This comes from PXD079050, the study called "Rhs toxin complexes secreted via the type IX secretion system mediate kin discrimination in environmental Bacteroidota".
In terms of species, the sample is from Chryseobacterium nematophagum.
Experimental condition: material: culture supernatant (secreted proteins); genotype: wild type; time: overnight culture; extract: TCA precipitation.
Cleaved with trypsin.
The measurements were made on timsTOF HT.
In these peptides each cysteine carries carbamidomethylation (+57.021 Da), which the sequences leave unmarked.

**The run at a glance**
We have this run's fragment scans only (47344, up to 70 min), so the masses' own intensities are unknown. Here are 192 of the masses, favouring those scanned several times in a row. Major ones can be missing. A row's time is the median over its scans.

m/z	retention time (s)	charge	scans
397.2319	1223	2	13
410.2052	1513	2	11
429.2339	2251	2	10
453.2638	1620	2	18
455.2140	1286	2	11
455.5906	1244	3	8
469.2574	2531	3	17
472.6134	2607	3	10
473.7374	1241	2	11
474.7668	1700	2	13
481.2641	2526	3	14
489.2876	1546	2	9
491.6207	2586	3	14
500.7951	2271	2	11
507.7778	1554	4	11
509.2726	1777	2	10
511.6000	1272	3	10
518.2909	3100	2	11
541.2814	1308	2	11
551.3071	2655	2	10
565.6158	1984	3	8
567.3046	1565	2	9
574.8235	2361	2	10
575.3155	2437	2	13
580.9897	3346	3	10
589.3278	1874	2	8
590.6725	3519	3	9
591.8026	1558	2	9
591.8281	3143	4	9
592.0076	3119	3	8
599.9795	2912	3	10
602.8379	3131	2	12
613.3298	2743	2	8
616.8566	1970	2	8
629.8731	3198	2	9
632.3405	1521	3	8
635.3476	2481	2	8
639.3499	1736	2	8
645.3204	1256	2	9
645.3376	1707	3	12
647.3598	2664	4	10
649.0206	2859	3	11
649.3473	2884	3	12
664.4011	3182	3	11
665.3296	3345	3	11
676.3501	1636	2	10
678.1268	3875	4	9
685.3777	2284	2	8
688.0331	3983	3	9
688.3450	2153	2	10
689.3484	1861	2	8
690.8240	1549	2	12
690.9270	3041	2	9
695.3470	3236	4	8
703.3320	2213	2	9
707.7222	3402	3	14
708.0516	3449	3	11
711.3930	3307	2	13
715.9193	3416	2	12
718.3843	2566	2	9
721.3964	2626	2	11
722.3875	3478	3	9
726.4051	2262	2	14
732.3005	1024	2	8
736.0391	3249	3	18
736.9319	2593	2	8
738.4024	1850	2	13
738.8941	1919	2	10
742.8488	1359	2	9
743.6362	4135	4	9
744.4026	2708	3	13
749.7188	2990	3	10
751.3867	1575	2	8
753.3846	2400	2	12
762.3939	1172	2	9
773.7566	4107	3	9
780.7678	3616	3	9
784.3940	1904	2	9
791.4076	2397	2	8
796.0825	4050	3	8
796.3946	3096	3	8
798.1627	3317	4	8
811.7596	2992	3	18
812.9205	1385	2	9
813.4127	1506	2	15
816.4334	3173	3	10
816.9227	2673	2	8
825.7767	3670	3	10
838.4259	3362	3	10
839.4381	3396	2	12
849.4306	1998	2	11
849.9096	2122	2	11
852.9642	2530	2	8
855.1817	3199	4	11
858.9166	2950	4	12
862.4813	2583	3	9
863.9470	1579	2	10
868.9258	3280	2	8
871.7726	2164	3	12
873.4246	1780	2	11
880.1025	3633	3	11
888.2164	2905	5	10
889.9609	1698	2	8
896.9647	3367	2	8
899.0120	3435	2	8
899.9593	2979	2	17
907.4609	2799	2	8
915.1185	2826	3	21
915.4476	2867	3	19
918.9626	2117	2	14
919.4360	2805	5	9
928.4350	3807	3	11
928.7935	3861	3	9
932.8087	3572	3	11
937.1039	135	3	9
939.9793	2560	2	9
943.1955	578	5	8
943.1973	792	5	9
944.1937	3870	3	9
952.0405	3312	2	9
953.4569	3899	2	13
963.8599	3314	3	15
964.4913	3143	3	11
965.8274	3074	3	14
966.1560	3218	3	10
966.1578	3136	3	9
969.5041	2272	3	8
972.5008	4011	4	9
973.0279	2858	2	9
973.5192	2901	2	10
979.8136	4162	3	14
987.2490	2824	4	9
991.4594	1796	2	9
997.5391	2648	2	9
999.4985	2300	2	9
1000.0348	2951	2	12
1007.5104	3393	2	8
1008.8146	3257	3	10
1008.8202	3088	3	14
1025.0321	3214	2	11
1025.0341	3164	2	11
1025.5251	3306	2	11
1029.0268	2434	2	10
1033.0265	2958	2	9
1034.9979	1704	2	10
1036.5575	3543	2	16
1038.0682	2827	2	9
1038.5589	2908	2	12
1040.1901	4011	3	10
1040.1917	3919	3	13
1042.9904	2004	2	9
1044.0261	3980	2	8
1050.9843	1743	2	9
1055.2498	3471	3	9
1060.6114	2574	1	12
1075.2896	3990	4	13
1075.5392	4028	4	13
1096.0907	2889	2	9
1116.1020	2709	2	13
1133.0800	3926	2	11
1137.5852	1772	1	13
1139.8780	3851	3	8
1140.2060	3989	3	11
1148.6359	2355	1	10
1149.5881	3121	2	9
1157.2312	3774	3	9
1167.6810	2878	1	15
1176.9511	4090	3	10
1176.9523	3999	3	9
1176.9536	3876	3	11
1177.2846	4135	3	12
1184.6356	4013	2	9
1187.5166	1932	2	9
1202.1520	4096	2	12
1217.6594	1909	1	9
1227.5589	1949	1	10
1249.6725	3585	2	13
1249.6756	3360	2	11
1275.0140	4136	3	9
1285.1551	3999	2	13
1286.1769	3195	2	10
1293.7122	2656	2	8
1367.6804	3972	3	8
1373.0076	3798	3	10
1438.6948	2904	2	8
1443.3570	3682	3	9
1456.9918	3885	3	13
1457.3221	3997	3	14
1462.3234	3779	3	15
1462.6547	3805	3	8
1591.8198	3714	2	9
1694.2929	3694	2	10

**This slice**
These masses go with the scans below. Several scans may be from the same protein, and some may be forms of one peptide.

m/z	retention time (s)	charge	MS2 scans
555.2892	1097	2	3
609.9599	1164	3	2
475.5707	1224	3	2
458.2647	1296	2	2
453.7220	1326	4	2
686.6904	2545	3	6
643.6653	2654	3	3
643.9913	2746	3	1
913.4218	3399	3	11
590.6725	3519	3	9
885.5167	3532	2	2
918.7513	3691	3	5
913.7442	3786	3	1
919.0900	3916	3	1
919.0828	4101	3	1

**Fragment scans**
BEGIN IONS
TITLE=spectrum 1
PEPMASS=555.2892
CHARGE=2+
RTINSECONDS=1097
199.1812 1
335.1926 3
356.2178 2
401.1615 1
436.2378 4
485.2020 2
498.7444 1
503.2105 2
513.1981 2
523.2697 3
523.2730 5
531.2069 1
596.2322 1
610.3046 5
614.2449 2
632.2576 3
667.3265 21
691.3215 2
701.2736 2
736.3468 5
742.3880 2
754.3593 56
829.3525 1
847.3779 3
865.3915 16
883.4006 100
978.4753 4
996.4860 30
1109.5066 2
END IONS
Best candidate: ILESGSSTTSK (prob. 0.99)
Annotated peaks:
- y3, 335.1926
- y4, 436.2378
- y5, 523.2730
- y6, 610.3046
- y7, 667.3265
- y8, 754.3593
- y9, 883.4006
- y10, 996.4860
- y10^2, 498.7444
- b3, 356.2178
- y8-H2O, 736.3468
- y9-H2O, 865.3915
- y10-H2O, 978.4753
- a2, 199.1812

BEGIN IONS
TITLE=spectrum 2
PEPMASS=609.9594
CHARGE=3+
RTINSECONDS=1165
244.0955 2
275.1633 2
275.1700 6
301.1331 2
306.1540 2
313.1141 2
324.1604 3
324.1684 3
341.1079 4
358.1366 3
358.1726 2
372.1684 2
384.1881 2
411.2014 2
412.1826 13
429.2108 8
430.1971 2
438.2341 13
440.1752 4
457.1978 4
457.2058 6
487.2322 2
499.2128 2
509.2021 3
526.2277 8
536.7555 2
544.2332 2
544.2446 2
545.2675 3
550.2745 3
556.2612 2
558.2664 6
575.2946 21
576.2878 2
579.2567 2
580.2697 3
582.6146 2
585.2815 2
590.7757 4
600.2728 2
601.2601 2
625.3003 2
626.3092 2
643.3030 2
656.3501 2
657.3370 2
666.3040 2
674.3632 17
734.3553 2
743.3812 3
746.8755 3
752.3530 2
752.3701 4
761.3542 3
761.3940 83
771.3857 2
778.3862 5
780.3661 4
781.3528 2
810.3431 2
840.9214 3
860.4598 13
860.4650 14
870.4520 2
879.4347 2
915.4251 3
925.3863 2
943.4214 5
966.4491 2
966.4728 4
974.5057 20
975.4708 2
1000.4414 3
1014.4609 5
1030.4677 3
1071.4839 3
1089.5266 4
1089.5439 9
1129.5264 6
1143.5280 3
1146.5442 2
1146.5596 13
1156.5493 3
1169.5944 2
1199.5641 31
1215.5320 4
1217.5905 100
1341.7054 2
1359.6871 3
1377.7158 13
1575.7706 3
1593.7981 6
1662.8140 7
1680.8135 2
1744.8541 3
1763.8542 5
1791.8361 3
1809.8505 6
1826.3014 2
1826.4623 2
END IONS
Best candidate: M(ox)STDPSKVSTIDKCSR (prob. 0.90)
Annotated peaks:
- y4, 550.2745
- y6, 778.3862
- y7, 879.4347
- y8, 966.4728
- y12, 1377.7158
- y13^2, 746.8755
- y14, 1593.7981
- y15, 1680.8135
- y15^2, 840.9214
- y6-NH3, 761.3542
- y12-H2O, 1359.6871
- y14-H2O, 1575.7706
- y15-H2O, 1662.8140
- b11-NH3, 1146.5442
Another precursor seems to contribute: AGDNVSVHYAGK (2+, m/z 609.30): y3 275.1700, b4 358.1366, y4 438.2341, b5 457.2058, b6 544.2332, y5 575.2946, b7 643.3030, y6 674.3632, y7 761.3940, b8 780.3661, y8 860.4650, b9 943.4214, y9 974.5057, b10 1014.4609, b11 1071.4839, y10 1089.5266, y11 1146.5596

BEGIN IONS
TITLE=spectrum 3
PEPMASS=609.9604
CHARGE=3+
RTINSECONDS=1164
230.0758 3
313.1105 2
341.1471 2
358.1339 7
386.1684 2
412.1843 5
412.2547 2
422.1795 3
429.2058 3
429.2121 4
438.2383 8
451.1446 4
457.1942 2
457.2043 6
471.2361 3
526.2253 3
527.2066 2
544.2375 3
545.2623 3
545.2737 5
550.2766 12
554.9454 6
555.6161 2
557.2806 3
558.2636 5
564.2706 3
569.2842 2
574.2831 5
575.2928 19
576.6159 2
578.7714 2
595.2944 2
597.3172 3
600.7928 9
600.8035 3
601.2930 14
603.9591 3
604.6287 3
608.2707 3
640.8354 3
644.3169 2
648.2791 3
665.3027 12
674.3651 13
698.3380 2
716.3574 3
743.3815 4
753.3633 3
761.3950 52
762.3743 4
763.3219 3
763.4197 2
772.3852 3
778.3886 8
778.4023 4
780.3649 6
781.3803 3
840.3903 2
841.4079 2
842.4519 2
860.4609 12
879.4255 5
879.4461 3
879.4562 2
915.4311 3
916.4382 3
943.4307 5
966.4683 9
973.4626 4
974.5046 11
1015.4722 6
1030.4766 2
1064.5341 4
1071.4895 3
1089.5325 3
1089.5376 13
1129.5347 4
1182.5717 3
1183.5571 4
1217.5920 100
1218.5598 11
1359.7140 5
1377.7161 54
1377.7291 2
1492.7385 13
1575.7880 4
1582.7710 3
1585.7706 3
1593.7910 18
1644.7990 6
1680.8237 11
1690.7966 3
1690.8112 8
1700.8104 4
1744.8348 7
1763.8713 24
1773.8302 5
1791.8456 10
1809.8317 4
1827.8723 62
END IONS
Same precursor as scan 2 and at about the same time. Recurring here: scan 2's y4, y6, y7, y8, y12, y14 and y15.
Best candidate: M(ox)STDPSKVSTIDKCSR (prob. 0.99)
Annotated peaks:
- y3, 422.1795
- y4, 550.2766
- y5, 665.3027
- y6, 778.3886
- y7, 879.4255
- y8, 966.4683
- y10^2, 597.3172
- y11^2, 640.8354
- y12, 1377.7161
- y13, 1492.7385
- y14, 1593.7910
- y15, 1680.8237
- b4, 451.1446
- b7, 763.3219
- y5-NH3, 648.2791
- y12-H2O, 1359.7140
- y14-H2O, 1575.7880
- precursor-H2O^3, 603.9591
- internal PSKV, 412.2547
Another precursor seems to contribute: AGDNVSVHYAGK (2+, m/z 609.30): b4 358.1339, b5 457.2043, b6 544.2375, y5 575.2928, y6 674.3651, y7 761.3950, b8 780.3649, y8 860.4609, b9 943.4307, y9 974.5046, b11 1071.4895, y10 1089.5325

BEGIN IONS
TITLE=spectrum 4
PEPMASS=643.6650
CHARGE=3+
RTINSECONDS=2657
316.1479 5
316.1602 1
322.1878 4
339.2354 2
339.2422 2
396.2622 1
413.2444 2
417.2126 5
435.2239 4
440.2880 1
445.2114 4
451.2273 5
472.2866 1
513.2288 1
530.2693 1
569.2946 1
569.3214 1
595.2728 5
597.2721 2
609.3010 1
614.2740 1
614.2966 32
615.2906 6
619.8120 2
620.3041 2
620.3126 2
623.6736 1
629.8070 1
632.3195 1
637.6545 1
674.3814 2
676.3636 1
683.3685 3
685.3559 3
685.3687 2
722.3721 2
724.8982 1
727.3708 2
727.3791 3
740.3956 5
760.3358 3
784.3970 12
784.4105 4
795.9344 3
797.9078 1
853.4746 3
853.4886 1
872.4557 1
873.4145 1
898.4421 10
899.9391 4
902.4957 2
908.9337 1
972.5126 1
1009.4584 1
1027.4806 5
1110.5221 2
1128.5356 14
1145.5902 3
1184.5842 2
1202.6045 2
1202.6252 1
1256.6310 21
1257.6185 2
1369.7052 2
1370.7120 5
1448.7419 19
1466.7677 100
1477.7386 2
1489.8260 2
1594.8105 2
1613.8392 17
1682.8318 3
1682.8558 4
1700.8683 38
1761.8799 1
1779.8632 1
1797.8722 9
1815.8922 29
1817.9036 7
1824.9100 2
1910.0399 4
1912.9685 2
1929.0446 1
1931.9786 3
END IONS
Best candidate: LDSFPLKTENGIYEFR (prob. 0.99)
Annotated peaks:
- y2, 322.1878
- y3, 451.2273
- y4, 614.2966
- y5, 727.3791
- y6, 784.3970
- y7, 898.4421
- y8, 1027.4806
- y9, 1128.5356
- y10, 1256.6310
- y11, 1369.7052
- y11^2, 685.3559
- y12, 1466.7677
- y13, 1613.8392
- y14, 1700.8683
- y15, 1815.8922
- b3, 316.1479
- b8, 902.4957
- b10, 1145.5902
- b11, 1202.6045
- y4-NH3, 597.2721
- y8-H2O, 1009.4584
- y9-H2O, 1110.5221
- y10-H2O^2, 619.8120
- y10-NH3^2, 620.3041
- y11-H2O^2, 676.3636
- y12-H2O, 1448.7419
- y14-H2O, 1682.8558
- y15-H2O, 1797.8722
- y15-NH3^2, 899.9391
- b4-H2O, 445.2114
- b7-NH3, 784.4105
- b11-H2O, 1184.5842
- precursor-H2O^3, 637.6545
- internal PLK, 339.2422
- internal PLKT, 440.2880
- internal PLKTEN, 683.3685
- y10-H2O^2 M+1, 620.3126

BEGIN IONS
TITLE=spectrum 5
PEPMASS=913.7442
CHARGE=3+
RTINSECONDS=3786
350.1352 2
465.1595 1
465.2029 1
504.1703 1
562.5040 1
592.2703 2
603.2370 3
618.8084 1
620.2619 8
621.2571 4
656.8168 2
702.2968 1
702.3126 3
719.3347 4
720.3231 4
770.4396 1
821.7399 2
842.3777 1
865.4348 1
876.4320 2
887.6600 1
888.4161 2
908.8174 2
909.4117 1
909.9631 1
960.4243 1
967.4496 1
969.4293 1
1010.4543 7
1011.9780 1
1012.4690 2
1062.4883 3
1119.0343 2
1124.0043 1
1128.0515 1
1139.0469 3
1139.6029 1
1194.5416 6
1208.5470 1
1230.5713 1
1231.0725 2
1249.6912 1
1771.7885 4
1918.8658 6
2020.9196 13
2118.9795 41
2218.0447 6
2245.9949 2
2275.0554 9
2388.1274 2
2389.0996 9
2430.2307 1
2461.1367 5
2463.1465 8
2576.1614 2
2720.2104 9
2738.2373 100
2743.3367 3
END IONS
Best candidate: YDAN(deam)GVVTFDTQDTGFVHSSYGMVK (prob. 0.85)
Annotated peaks:
- y12^2, 656.8168
- y16, 1771.7885
- y17, 1918.8658
- y18^2, 1010.4543
- y19, 2118.9795
- y20, 2218.0447
- y21, 2275.0554
- y23, 2461.1367
- y23^2, 1231.0725
- y24, 2576.1614
- b3, 350.1352
- b4, 465.1595
- b6, 621.2571
- b7, 720.3231
- y11-NH3, 1194.5416
- b5-H2O, 504.1703
- b6-H2O, 603.2370
- b7-H2O, 702.3126

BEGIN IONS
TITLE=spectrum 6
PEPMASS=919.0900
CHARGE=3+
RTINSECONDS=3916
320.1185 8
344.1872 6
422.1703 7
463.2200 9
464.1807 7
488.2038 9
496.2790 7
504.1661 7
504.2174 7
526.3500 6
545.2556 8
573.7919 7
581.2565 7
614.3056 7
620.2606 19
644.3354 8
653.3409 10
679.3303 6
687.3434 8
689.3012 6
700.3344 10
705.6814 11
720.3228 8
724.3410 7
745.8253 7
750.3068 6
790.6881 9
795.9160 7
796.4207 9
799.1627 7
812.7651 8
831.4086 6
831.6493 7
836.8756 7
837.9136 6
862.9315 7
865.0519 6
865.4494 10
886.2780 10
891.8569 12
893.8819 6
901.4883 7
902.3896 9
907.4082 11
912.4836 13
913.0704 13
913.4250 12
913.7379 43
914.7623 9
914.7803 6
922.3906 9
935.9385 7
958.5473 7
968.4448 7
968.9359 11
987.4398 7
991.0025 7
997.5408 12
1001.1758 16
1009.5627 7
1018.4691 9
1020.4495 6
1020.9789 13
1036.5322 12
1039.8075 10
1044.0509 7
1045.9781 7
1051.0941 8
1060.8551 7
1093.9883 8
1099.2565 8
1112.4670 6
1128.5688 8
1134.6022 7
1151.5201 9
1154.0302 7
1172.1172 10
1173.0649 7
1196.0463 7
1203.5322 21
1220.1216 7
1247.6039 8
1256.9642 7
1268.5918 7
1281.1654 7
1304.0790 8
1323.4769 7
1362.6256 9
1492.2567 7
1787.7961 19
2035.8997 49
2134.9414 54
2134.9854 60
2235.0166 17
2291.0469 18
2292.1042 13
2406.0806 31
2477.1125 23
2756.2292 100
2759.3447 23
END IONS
Best candidate: YDANGVVTFDTQDTGFVHSSYGM(ox)VK at M+1 (prob. 0.35) or YDAN(deam)GVVTFDTQDTGFVHSSYGM(ox)VK (prob. 0.05)
A deamidated peptide is hard to tell from a heavier isotope of the unmodified one.
Annotated peaks for the leading candidate:
- y6, 700.3344
- y11^2, 614.3056
- y15^2, 836.8756
- y16, 1787.7961
- y18, 2035.8997
- y18^2, 1018.4691
- y19, 2134.9854
- y21, 2291.0469
- b4, 464.1807
- b6, 620.2606
- y8-NH3, 907.4082
- b5-NH3, 504.1661
- precursor-NH3^3, 913.0704

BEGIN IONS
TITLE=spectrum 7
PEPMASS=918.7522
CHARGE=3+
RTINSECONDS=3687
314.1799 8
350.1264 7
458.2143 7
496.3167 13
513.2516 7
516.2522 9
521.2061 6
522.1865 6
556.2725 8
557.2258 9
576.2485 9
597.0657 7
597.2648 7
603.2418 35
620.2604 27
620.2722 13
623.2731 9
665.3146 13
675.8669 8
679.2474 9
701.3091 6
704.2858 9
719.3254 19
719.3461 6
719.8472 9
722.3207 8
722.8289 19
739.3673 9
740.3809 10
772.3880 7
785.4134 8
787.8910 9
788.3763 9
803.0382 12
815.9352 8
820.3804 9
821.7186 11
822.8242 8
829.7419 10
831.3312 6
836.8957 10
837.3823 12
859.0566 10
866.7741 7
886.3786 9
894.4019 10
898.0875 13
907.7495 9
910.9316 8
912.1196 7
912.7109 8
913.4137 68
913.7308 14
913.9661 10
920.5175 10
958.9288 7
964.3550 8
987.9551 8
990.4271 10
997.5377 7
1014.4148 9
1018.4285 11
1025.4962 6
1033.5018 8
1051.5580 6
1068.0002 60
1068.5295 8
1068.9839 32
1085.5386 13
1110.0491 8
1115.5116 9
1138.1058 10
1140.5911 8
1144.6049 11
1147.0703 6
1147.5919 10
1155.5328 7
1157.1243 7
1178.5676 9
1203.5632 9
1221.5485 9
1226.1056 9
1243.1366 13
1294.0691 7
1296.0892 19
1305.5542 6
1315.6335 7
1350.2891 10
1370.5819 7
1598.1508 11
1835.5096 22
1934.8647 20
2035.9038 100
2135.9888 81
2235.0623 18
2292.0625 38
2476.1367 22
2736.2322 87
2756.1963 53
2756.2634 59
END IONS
Best candidate: YDANGVVTFDTQDTGFVHSSYGM(ox)VK (prob. 0.90)
Annotated peaks:
- y13^2, 722.3207
- y15^2, 836.8957
- y16^2, 894.4019
- y17, 1934.8647
- y18, 2035.9038
- y19^2, 1068.0002
- y23, 2476.1367
- y24^2, 1296.0892
- b5, 521.2061
- b6, 620.2722
- b7, 719.3461
- b8, 820.3804
- y17-H2O^2, 958.9288
- b6-NH3, 603.2418

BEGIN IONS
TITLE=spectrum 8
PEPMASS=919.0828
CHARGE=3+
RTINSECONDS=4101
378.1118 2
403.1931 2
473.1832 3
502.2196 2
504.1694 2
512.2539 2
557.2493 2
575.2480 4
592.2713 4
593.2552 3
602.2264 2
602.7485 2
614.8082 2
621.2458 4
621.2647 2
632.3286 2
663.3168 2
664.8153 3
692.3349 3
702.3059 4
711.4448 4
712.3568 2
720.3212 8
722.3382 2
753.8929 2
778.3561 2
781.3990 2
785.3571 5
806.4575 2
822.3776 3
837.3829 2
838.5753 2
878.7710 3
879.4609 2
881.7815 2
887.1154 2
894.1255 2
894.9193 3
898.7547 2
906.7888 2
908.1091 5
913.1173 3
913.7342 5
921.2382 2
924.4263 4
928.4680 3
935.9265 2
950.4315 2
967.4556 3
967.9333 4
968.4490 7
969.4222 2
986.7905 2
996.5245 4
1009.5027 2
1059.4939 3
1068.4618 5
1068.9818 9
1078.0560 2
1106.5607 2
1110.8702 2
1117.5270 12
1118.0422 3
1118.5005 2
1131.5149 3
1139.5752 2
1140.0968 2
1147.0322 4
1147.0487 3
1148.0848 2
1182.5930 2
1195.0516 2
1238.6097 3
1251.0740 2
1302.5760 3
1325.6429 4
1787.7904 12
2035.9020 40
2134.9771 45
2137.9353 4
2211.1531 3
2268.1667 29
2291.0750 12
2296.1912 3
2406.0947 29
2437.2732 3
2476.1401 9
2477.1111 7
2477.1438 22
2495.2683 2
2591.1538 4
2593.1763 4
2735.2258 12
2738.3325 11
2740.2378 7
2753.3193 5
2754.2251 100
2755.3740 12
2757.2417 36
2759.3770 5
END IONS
Compared with scan 7, the neutral mass is about 0.99 Da heavier. Shared peaks include scan 7's y18. Moved by the same mass: that scan's b7 to 720.3212, y23 to 2477.1438.
Best candidate: YDAN(deam)GVVTFDTQDTGFVHSSYGM(ox)VK (prob. 0.95)
Annotated peaks:
- y8, 924.4263
- y9^2, 512.2539
- y12^2, 664.8153
- y13^2, 722.3382
- y16, 1787.7904
- y17^2, 967.9333
- y18, 2035.9020
- y19, 2134.9771
- y20^2, 1117.5270
- y21, 2291.0750
- y22, 2406.0947
- y23, 2477.1438
- b6, 621.2458
- b7, 720.3212
- b9, 968.4490
- y10-CH4SO, 1106.5607
- y19-NH3^2, 1059.4939
- y22-NH3^2, 1195.0516
- b5-H2O, 504.1694
- b7-H2O, 702.3059
- b9-H2O, 950.4315
- b24-H2O, 2591.1538
- a6, 593.2552

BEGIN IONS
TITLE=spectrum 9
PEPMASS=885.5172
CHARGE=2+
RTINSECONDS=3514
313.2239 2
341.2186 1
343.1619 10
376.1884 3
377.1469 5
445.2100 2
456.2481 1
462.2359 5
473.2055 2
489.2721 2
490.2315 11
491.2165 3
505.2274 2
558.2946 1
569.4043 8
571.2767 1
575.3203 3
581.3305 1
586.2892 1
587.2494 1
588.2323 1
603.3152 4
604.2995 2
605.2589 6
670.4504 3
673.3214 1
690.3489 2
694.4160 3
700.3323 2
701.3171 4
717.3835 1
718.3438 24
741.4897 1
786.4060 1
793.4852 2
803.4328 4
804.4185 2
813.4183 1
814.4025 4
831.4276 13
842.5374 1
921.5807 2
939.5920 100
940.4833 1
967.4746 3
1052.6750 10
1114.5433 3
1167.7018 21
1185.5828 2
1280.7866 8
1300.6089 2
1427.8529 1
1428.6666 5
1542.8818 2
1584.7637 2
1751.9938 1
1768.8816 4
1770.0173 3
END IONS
Best candidate: INDFLDIPTATPLIVK (prob. 0.90)
Annotated peaks:
- y5, 569.4043
- y6, 670.4504
- y7, 741.4897
- y8, 842.5374
- y9, 939.5920
- y10, 1052.6750
- y11, 1167.7018
- y12, 1280.7866
- y13, 1427.8529
- y14, 1542.8818
- b3, 343.1619
- b4, 490.2315
- b5, 603.3152
- b6, 718.3438
- b7, 831.4276
- y9-H2O, 921.5807
- b4-NH3, 473.2055
- b5-NH3, 586.2892
- b6-H2O, 700.3323
- b6-NH3, 701.3171
- b7-H2O, 813.4183
- b7-NH3, 814.4025
- a4, 462.2359
- a5, 575.3203
- a6, 690.3489
- a7, 803.4328
- precursor, 1770.0173
- internal DFL, 376.1884
- internal NDF, 377.1469
- internal FLDI, 489.2721
- internal DFLD, 491.2165
- internal PTATPL, 581.3305
Another precursor seems to contribute: ALGVGADAFYSLVDNEK (2+, m/z 884.94): b4 341.2186, y4 505.2274, y5 604.2995, y6 717.3835, y8 967.4746, y9 1114.5433, y10 1185.5828, y11 1300.6089, y13 1428.6666, y15 1584.7637

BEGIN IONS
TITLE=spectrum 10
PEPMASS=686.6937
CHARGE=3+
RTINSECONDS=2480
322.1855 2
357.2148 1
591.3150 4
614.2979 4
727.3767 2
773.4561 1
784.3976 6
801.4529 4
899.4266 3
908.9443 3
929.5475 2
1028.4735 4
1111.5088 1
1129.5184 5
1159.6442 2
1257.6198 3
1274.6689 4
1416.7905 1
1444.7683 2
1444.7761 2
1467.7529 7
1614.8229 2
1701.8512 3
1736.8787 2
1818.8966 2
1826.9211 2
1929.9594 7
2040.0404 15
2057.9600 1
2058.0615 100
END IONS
Against scan 4, this peptide measures about 129.09 Da heavier. Shared peaks include scan 4's y2, y4, y5 and y6. Moved by the same mass: scan 4's b10 to 1274.6689 (b11 here), y9 to 1257.6198 (y10 here).
Best candidate: KLDSFPLKTEN(deam)GIYEFR (prob. 0.99)
Annotated peaks:
- y2, 322.1855
- y4, 614.2979
- y5, 727.3767
- y6, 784.3976
- y7, 899.4266
- y8, 1028.4735
- y9, 1129.5184
- y10, 1257.6198
- y12, 1467.7529
- y13, 1614.8229
- y14, 1701.8512
- y15^2, 908.9443
- y16, 1929.9594
- b3, 357.2148
- b5, 591.3150
- b7, 801.4529
- b8, 929.5475
- b10, 1159.6442
- b11, 1274.6689
- b13, 1444.7683
- b15, 1736.8787
- y9-H2O, 1111.5088
- a7, 773.4561
- precursor, 2058.0615

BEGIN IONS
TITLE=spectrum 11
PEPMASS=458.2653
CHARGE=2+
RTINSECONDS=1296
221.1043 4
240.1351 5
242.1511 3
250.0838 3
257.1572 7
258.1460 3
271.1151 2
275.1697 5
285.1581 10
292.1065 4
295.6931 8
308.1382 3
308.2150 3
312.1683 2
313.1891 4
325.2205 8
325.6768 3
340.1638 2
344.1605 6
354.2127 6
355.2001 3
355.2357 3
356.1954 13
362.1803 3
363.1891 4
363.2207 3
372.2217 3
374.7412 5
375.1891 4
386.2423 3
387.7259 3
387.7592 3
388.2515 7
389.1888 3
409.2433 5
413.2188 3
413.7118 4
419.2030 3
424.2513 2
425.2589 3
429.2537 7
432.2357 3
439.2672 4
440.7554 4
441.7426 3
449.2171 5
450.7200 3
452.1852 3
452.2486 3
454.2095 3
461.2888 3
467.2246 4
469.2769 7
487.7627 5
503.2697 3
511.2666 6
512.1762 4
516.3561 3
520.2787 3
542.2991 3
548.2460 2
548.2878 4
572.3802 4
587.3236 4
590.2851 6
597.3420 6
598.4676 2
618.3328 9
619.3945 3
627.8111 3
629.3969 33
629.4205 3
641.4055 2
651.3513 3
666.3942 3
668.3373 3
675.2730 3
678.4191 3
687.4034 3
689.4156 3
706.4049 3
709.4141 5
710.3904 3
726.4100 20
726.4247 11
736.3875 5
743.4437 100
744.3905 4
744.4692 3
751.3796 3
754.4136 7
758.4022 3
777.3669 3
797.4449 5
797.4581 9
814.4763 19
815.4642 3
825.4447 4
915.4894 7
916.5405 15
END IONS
Best candidate: TANGIAIQK (prob. 0.99)
Annotated peaks:
- y2, 275.1697
- y3, 388.2515
- y5, 572.3802
- y6, 629.3969
- y7, 743.4437
- y7^2, 372.2217
- y8, 814.4763
- b4, 344.1605
- y2-NH3, 258.1460
- y7-NH3, 726.4100
- y8-NH3, 797.4581
- internal GIA, 242.1511
- internal AIQ, 313.1891
- internal GIAI, 355.2357

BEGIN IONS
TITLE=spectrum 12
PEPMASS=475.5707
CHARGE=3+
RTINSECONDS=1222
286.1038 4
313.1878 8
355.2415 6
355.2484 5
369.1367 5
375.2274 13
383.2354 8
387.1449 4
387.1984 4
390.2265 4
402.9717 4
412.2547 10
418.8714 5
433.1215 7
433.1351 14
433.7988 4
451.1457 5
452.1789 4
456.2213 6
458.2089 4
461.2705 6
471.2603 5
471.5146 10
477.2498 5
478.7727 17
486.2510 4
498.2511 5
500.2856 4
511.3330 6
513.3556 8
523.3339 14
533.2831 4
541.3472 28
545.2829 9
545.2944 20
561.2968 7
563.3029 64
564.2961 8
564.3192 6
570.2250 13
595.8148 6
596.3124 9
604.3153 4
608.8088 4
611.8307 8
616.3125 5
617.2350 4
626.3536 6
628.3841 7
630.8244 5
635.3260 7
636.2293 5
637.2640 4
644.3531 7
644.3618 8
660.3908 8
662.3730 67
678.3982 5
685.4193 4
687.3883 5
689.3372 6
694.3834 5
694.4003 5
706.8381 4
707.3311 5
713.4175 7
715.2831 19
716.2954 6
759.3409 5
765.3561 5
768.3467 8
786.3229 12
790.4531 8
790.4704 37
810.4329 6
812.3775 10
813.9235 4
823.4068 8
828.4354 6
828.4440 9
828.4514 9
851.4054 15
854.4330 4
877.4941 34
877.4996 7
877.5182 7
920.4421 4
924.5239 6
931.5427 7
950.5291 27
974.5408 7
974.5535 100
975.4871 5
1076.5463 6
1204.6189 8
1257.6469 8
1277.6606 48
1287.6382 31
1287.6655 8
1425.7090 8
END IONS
Against scan 2, this peptide measures about 403.17 Da lighter. Shifted by that mass, divided by the ion's charge: that scan's y6 to 375.2274 (y3 here), y8 to 563.3029 (y5 here), y12 to 974.5535 (y9 here), y13^2 to 545.2944 (y10^2 here), y15 to 1277.6606 (y12 here).
Best candidate: M(ox)STDPSKVSTIDK (prob. 0.99)
Annotated peaks:
- y3, 375.2274
- y5, 563.3029
- y6, 662.3730
- y7, 790.4704
- y8, 877.4996
- y9, 974.5535
- y10^2, 545.2944
- y11^2, 595.8148
- y12, 1277.6606
- b4, 451.1457
- y6-H2O, 644.3618
- y9-H2O^2, 478.7727
- y12-NH3^2, 630.8244
- b4-H2O, 433.1351
- internal PSK, 313.1878
- internal PSKV, 412.2547

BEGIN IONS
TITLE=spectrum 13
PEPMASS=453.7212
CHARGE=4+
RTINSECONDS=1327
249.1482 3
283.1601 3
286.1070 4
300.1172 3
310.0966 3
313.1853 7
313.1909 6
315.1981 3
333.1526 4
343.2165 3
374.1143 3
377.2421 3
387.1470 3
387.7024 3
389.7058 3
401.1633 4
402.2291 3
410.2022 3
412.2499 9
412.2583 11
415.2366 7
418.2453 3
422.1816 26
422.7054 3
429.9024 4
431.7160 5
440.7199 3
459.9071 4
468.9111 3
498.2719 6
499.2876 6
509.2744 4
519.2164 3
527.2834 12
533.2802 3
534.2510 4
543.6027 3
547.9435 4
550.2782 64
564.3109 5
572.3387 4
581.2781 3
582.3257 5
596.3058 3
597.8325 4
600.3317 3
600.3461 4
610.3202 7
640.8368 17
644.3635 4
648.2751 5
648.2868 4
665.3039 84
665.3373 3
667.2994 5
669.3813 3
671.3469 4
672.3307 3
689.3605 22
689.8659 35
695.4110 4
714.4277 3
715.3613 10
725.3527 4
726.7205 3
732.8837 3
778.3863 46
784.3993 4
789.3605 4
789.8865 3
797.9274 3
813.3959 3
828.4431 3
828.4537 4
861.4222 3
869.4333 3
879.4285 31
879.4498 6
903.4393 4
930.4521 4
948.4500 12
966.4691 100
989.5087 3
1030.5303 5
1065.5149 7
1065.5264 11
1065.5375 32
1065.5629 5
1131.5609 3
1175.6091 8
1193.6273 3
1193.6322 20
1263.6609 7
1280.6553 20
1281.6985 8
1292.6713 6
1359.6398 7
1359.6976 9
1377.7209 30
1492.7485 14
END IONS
Against scan 2, the neutral mass is about 16.00 Da lighter. Shared peaks include scan 2's y4, y6, y7, y8 and y12.
Best candidate: MSTDPSKVSTIDKCSR (prob. 0.99)
Annotated peaks:
- y3, 422.1816
- y4, 550.2782
- y5, 665.3039
- y5^2, 333.1526
- y6, 778.3863
- y7, 879.4285
- y8, 966.4691
- y9, 1065.5375
- y9^2, 533.2802
- y10, 1193.6322
- y11, 1280.6553
- y11^2, 640.8368
- y12, 1377.7209
- y12^2, 689.3605
- y12^3, 459.9071
- y13, 1492.7485
- y5-NH3, 648.2751
- y7-H2O, 861.4222
- y7-NH3^2, 431.7160
- y8-H2O, 948.4500
- y10-H2O, 1175.6091
- y12-H2O, 1359.6976
- internal DPS, 300.1172
- internal PSK, 313.1853
- internal PSKV, 412.2583
- internal PSKVS, 499.2876
- internal PSKVST, 600.3317
- y12^2 M+1, 689.8659

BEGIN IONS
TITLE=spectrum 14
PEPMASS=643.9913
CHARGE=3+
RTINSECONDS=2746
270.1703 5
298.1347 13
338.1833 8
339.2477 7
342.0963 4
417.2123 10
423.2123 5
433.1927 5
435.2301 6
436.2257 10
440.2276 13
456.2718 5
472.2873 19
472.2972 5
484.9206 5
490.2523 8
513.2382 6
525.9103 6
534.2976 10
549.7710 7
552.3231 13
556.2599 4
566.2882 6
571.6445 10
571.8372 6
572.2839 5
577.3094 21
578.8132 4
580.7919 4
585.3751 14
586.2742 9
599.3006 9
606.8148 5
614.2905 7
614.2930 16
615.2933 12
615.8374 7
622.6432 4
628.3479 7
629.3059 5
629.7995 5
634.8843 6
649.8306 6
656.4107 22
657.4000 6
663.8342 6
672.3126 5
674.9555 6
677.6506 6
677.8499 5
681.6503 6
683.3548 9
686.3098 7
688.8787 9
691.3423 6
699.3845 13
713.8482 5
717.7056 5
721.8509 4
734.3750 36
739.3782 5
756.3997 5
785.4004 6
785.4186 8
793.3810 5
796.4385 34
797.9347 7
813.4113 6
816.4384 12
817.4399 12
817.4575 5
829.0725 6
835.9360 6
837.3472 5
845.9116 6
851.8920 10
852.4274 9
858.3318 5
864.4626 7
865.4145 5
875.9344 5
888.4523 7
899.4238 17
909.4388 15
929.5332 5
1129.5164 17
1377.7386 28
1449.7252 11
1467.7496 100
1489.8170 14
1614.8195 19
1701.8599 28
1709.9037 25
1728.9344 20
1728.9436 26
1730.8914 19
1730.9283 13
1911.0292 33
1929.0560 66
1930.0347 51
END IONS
Compared with scan 4, this peptide measures about 0.98 Da heavier. Recurring here: scan 4's y4. Shifted by that mass: scan 4's y7 to 899.4238, y9 to 1129.5164, y12 to 1467.7496, y13 to 1614.8195, y14 to 1701.8599.
Best candidate: LDSFPLKTEN(deam)GIYEFR (prob. 0.85)
Annotated peaks:
- y4, 614.2930
- y7, 899.4238
- y9, 1129.5164
- y10^2, 629.3059
- y12, 1467.7496
- y12^2, 734.3750
- y13, 1614.8195
- y14, 1701.8599
- y9-H2O^2, 556.2599
- y12-H2O, 1449.7252
- b3-H2O, 298.1347
- b12-H2O^2, 649.8306
- y4 M+1, 615.2933

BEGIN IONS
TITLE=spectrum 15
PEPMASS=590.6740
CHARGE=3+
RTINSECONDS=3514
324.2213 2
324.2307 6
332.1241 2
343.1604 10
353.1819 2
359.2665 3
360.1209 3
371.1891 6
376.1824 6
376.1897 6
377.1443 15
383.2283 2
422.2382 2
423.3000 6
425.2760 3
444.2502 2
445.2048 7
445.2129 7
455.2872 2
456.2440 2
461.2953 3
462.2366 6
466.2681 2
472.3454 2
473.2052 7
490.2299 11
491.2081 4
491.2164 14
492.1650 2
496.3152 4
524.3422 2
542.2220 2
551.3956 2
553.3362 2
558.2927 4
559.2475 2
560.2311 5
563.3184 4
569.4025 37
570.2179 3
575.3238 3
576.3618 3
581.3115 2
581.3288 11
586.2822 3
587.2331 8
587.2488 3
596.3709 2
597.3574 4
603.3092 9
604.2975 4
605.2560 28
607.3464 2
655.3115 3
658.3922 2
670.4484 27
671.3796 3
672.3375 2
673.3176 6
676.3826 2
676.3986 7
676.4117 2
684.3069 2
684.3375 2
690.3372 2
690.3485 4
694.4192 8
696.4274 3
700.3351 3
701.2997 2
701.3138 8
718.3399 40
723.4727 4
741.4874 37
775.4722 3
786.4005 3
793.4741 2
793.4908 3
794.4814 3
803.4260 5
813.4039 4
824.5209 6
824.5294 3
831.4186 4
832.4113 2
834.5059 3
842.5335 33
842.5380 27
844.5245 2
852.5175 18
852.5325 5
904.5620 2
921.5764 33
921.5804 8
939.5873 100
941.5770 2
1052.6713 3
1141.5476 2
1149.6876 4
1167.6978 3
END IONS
Same neutral mass as scan 9, at another charge and at about the same time. Shared peaks include scan 9's b7, y5, y6, y7, y8, y9, y10 and y11.
Best candidate: INDFLDIPTATPLIVK (prob. 0.99)
Annotated peaks:
- y3, 359.2665
- y4, 472.3454
- y5, 569.4025
- y6, 670.4484
- y7, 741.4874
- y8, 842.5335
- y9, 939.5873
- y10, 1052.6713
- y11, 1167.6978
- b3, 343.1604
- b4, 490.2299
- b5, 603.3092
- b6, 718.3399
- b7, 831.4186
- y7-H2O, 723.4727
- y8-H2O, 824.5209
- y9-H2O, 921.5764
- y9-H2O^2, 461.2953
- y11-H2O, 1149.6876
- b4-NH3, 473.2052
- b5-NH3, 586.2822
- b6-H2O, 700.3351
- b6-NH3, 701.3138
- a4, 462.2366
- a6, 690.3485
- a7, 803.4260
- internal PLI, 324.2307
- internal PTAT, 371.1891
- internal NDF, 377.1443
- internal IPTA, 383.2283
- internal TPLI, 425.2760
- internal DFLD, 491.2164
- internal PTATPL, 581.3288

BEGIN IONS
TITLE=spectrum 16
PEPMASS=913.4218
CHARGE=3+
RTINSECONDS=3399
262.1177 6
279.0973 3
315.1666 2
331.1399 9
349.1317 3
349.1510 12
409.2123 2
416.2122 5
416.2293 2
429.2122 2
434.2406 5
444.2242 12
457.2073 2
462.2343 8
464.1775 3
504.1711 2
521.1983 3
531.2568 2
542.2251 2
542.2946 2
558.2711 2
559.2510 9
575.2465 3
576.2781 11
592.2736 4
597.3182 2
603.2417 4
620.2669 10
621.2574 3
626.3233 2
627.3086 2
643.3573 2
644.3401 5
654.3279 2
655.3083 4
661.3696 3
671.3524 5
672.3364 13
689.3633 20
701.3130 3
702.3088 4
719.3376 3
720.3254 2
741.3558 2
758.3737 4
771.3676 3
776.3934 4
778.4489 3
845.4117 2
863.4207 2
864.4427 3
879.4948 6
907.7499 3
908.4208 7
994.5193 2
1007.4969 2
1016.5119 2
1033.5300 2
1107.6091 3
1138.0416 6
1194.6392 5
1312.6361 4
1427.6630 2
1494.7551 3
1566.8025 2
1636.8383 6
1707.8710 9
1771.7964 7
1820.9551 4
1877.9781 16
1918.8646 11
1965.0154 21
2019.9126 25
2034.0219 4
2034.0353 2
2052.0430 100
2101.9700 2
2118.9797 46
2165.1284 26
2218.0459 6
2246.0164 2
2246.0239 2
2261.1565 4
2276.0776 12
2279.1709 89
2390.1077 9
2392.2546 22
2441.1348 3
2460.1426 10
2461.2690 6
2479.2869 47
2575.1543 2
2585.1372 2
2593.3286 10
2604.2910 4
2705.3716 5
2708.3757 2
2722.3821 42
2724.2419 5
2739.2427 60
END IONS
Against scan 5, the neutral mass is about 0.97 Da lighter. Shared peaks include that scan's y16, y17, y19 and y20. Shifted by that mass: scan 5's y23 to 2460.1426, y24 to 2575.1543.
Best candidate: YDANGVVTFDTQDTGFVHSSYGMVK (prob. 0.99)
Annotated peaks:
- y4, 434.2406
- y7, 771.3676
- y8, 908.4208
- y9, 1007.4969
- y12, 1312.6361
- y13, 1427.6630
- y16, 1771.7964
- y17, 1918.8646
- y18, 2019.9126
- y19, 2118.9797
- y20, 2218.0459
- y21^2, 1138.0416
- y23, 2460.1426
- y24, 2575.1543
- b2, 279.0973
- b4, 464.1775
- b5, 521.1983
- b6, 620.2669
- b7, 719.3376
- y4-H2O, 416.2293
- y19-NH3, 2101.9700
- b5-NH3, 504.1711
- b6-NH3, 603.2417
- b7-NH3, 702.3088
- a6, 592.2736
- precursor-NH3^3, 907.7499
Another precursor seems to contribute: FNSINISSGIAAANWSIDTGALKFDK (3+, m/z 914.14): b2 262.1177, b3 349.1510, b4 462.2343, b5 576.2781, b6 689.3633, b7 776.3934, y7 778.4489, b8 863.4207, y8 879.4948, y9 994.5193, b10 1033.5300, y10 1107.6091, y11 1194.6392, y13 1494.7551, y15 1636.8383, y16 1707.8710, y17 1820.9551, y18 1877.9781, y19 1965.0154, y20 2052.0430, y21 2165.1284, y22 2279.1709, y23 2392.2546, y24 2479.2869, y25 2593.3286

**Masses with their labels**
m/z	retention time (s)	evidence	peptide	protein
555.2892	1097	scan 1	ILESGSSTTSK	DUF4843 domain-containing protein (A0A3M7LHJ0)
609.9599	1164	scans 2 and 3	M(ox)STDPSKVSTIDKCSR	DUF4843 domain-containing protein (A0A3M7LHJ0)
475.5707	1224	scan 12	M(ox)STDPSKVSTIDK	DUF4843 domain-containing protein (A0A3M7LHJ0)
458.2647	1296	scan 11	TANGIAIQK	T9SS C-terminal target domain-containing protein (A0A3M7LGC4)
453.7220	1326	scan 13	MSTDPSKVSTIDKCSR	DUF4843 domain-containing protein (A0A3M7LHJ0)
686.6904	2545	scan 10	KLDSFPLKTEN(deam)GIYEFR	T9SS C-terminal target domain-containing protein (A0A3M7LGC4)
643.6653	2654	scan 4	LDSFPLKTENGIYEFR	T9SS C-terminal target domain-containing protein (A0A3M7LGC4)
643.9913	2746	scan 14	LDSFPLKTEN(deam)GIYEFR	T9SS C-terminal target domain-containing protein (A0A3M7LGC4)
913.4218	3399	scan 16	YDANGVVTFDTQDTGFVHSSYGMVK	DUF4843 domain-containing protein (A0A3M7LHJ0)
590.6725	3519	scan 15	INDFLDIPTATPLIVK	DUF4843 domain-containing protein (A0A3M7LHJ0)
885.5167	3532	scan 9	INDFLDIPTATPLIVK	DUF4843 domain-containing protein (A0A3M7LHJ0)
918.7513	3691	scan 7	YDANGVVTFDTQDTGFVHSSYGM(ox)VK	DUF4843 domain-containing protein (A0A3M7LHJ0)
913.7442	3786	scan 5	YDAN(deam)GVVTFDTQDTGFVHSSYGMVK	DUF4843 domain-containing protein (A0A3M7LHJ0)
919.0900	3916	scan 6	YDANGVVTFDTQDTGFVHSSYGM(ox)VK at M+1 (only a guess)	DUF4843 domain-containing protein (A0A3M7LHJ0), if the peptide is right
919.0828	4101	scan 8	YDAN(deam)GVVTFDTQDTGFVHSSYGM(ox)VK	DUF4843 domain-containing protein (A0A3M7LHJ0)

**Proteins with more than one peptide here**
- Scans 1, 2, 3, 5, 7, 8, 9, 12, 13, 15 and 16: 5 peptides of DUF4843 domain-containing protein (D1632_03605, A0A3M7LHJ0). These scans cover residues 108-118, 185-225 and 228-243 of its 274 residues. Scan 6 may belong here too.
- Scans 4, 10, 11 and 14: 3 peptides of T9SS C-terminal target domain-containing protein (D1632_01235, A0A3M7LGC4). These scans cover residues 904-920 and 934-942 of its 946 residues.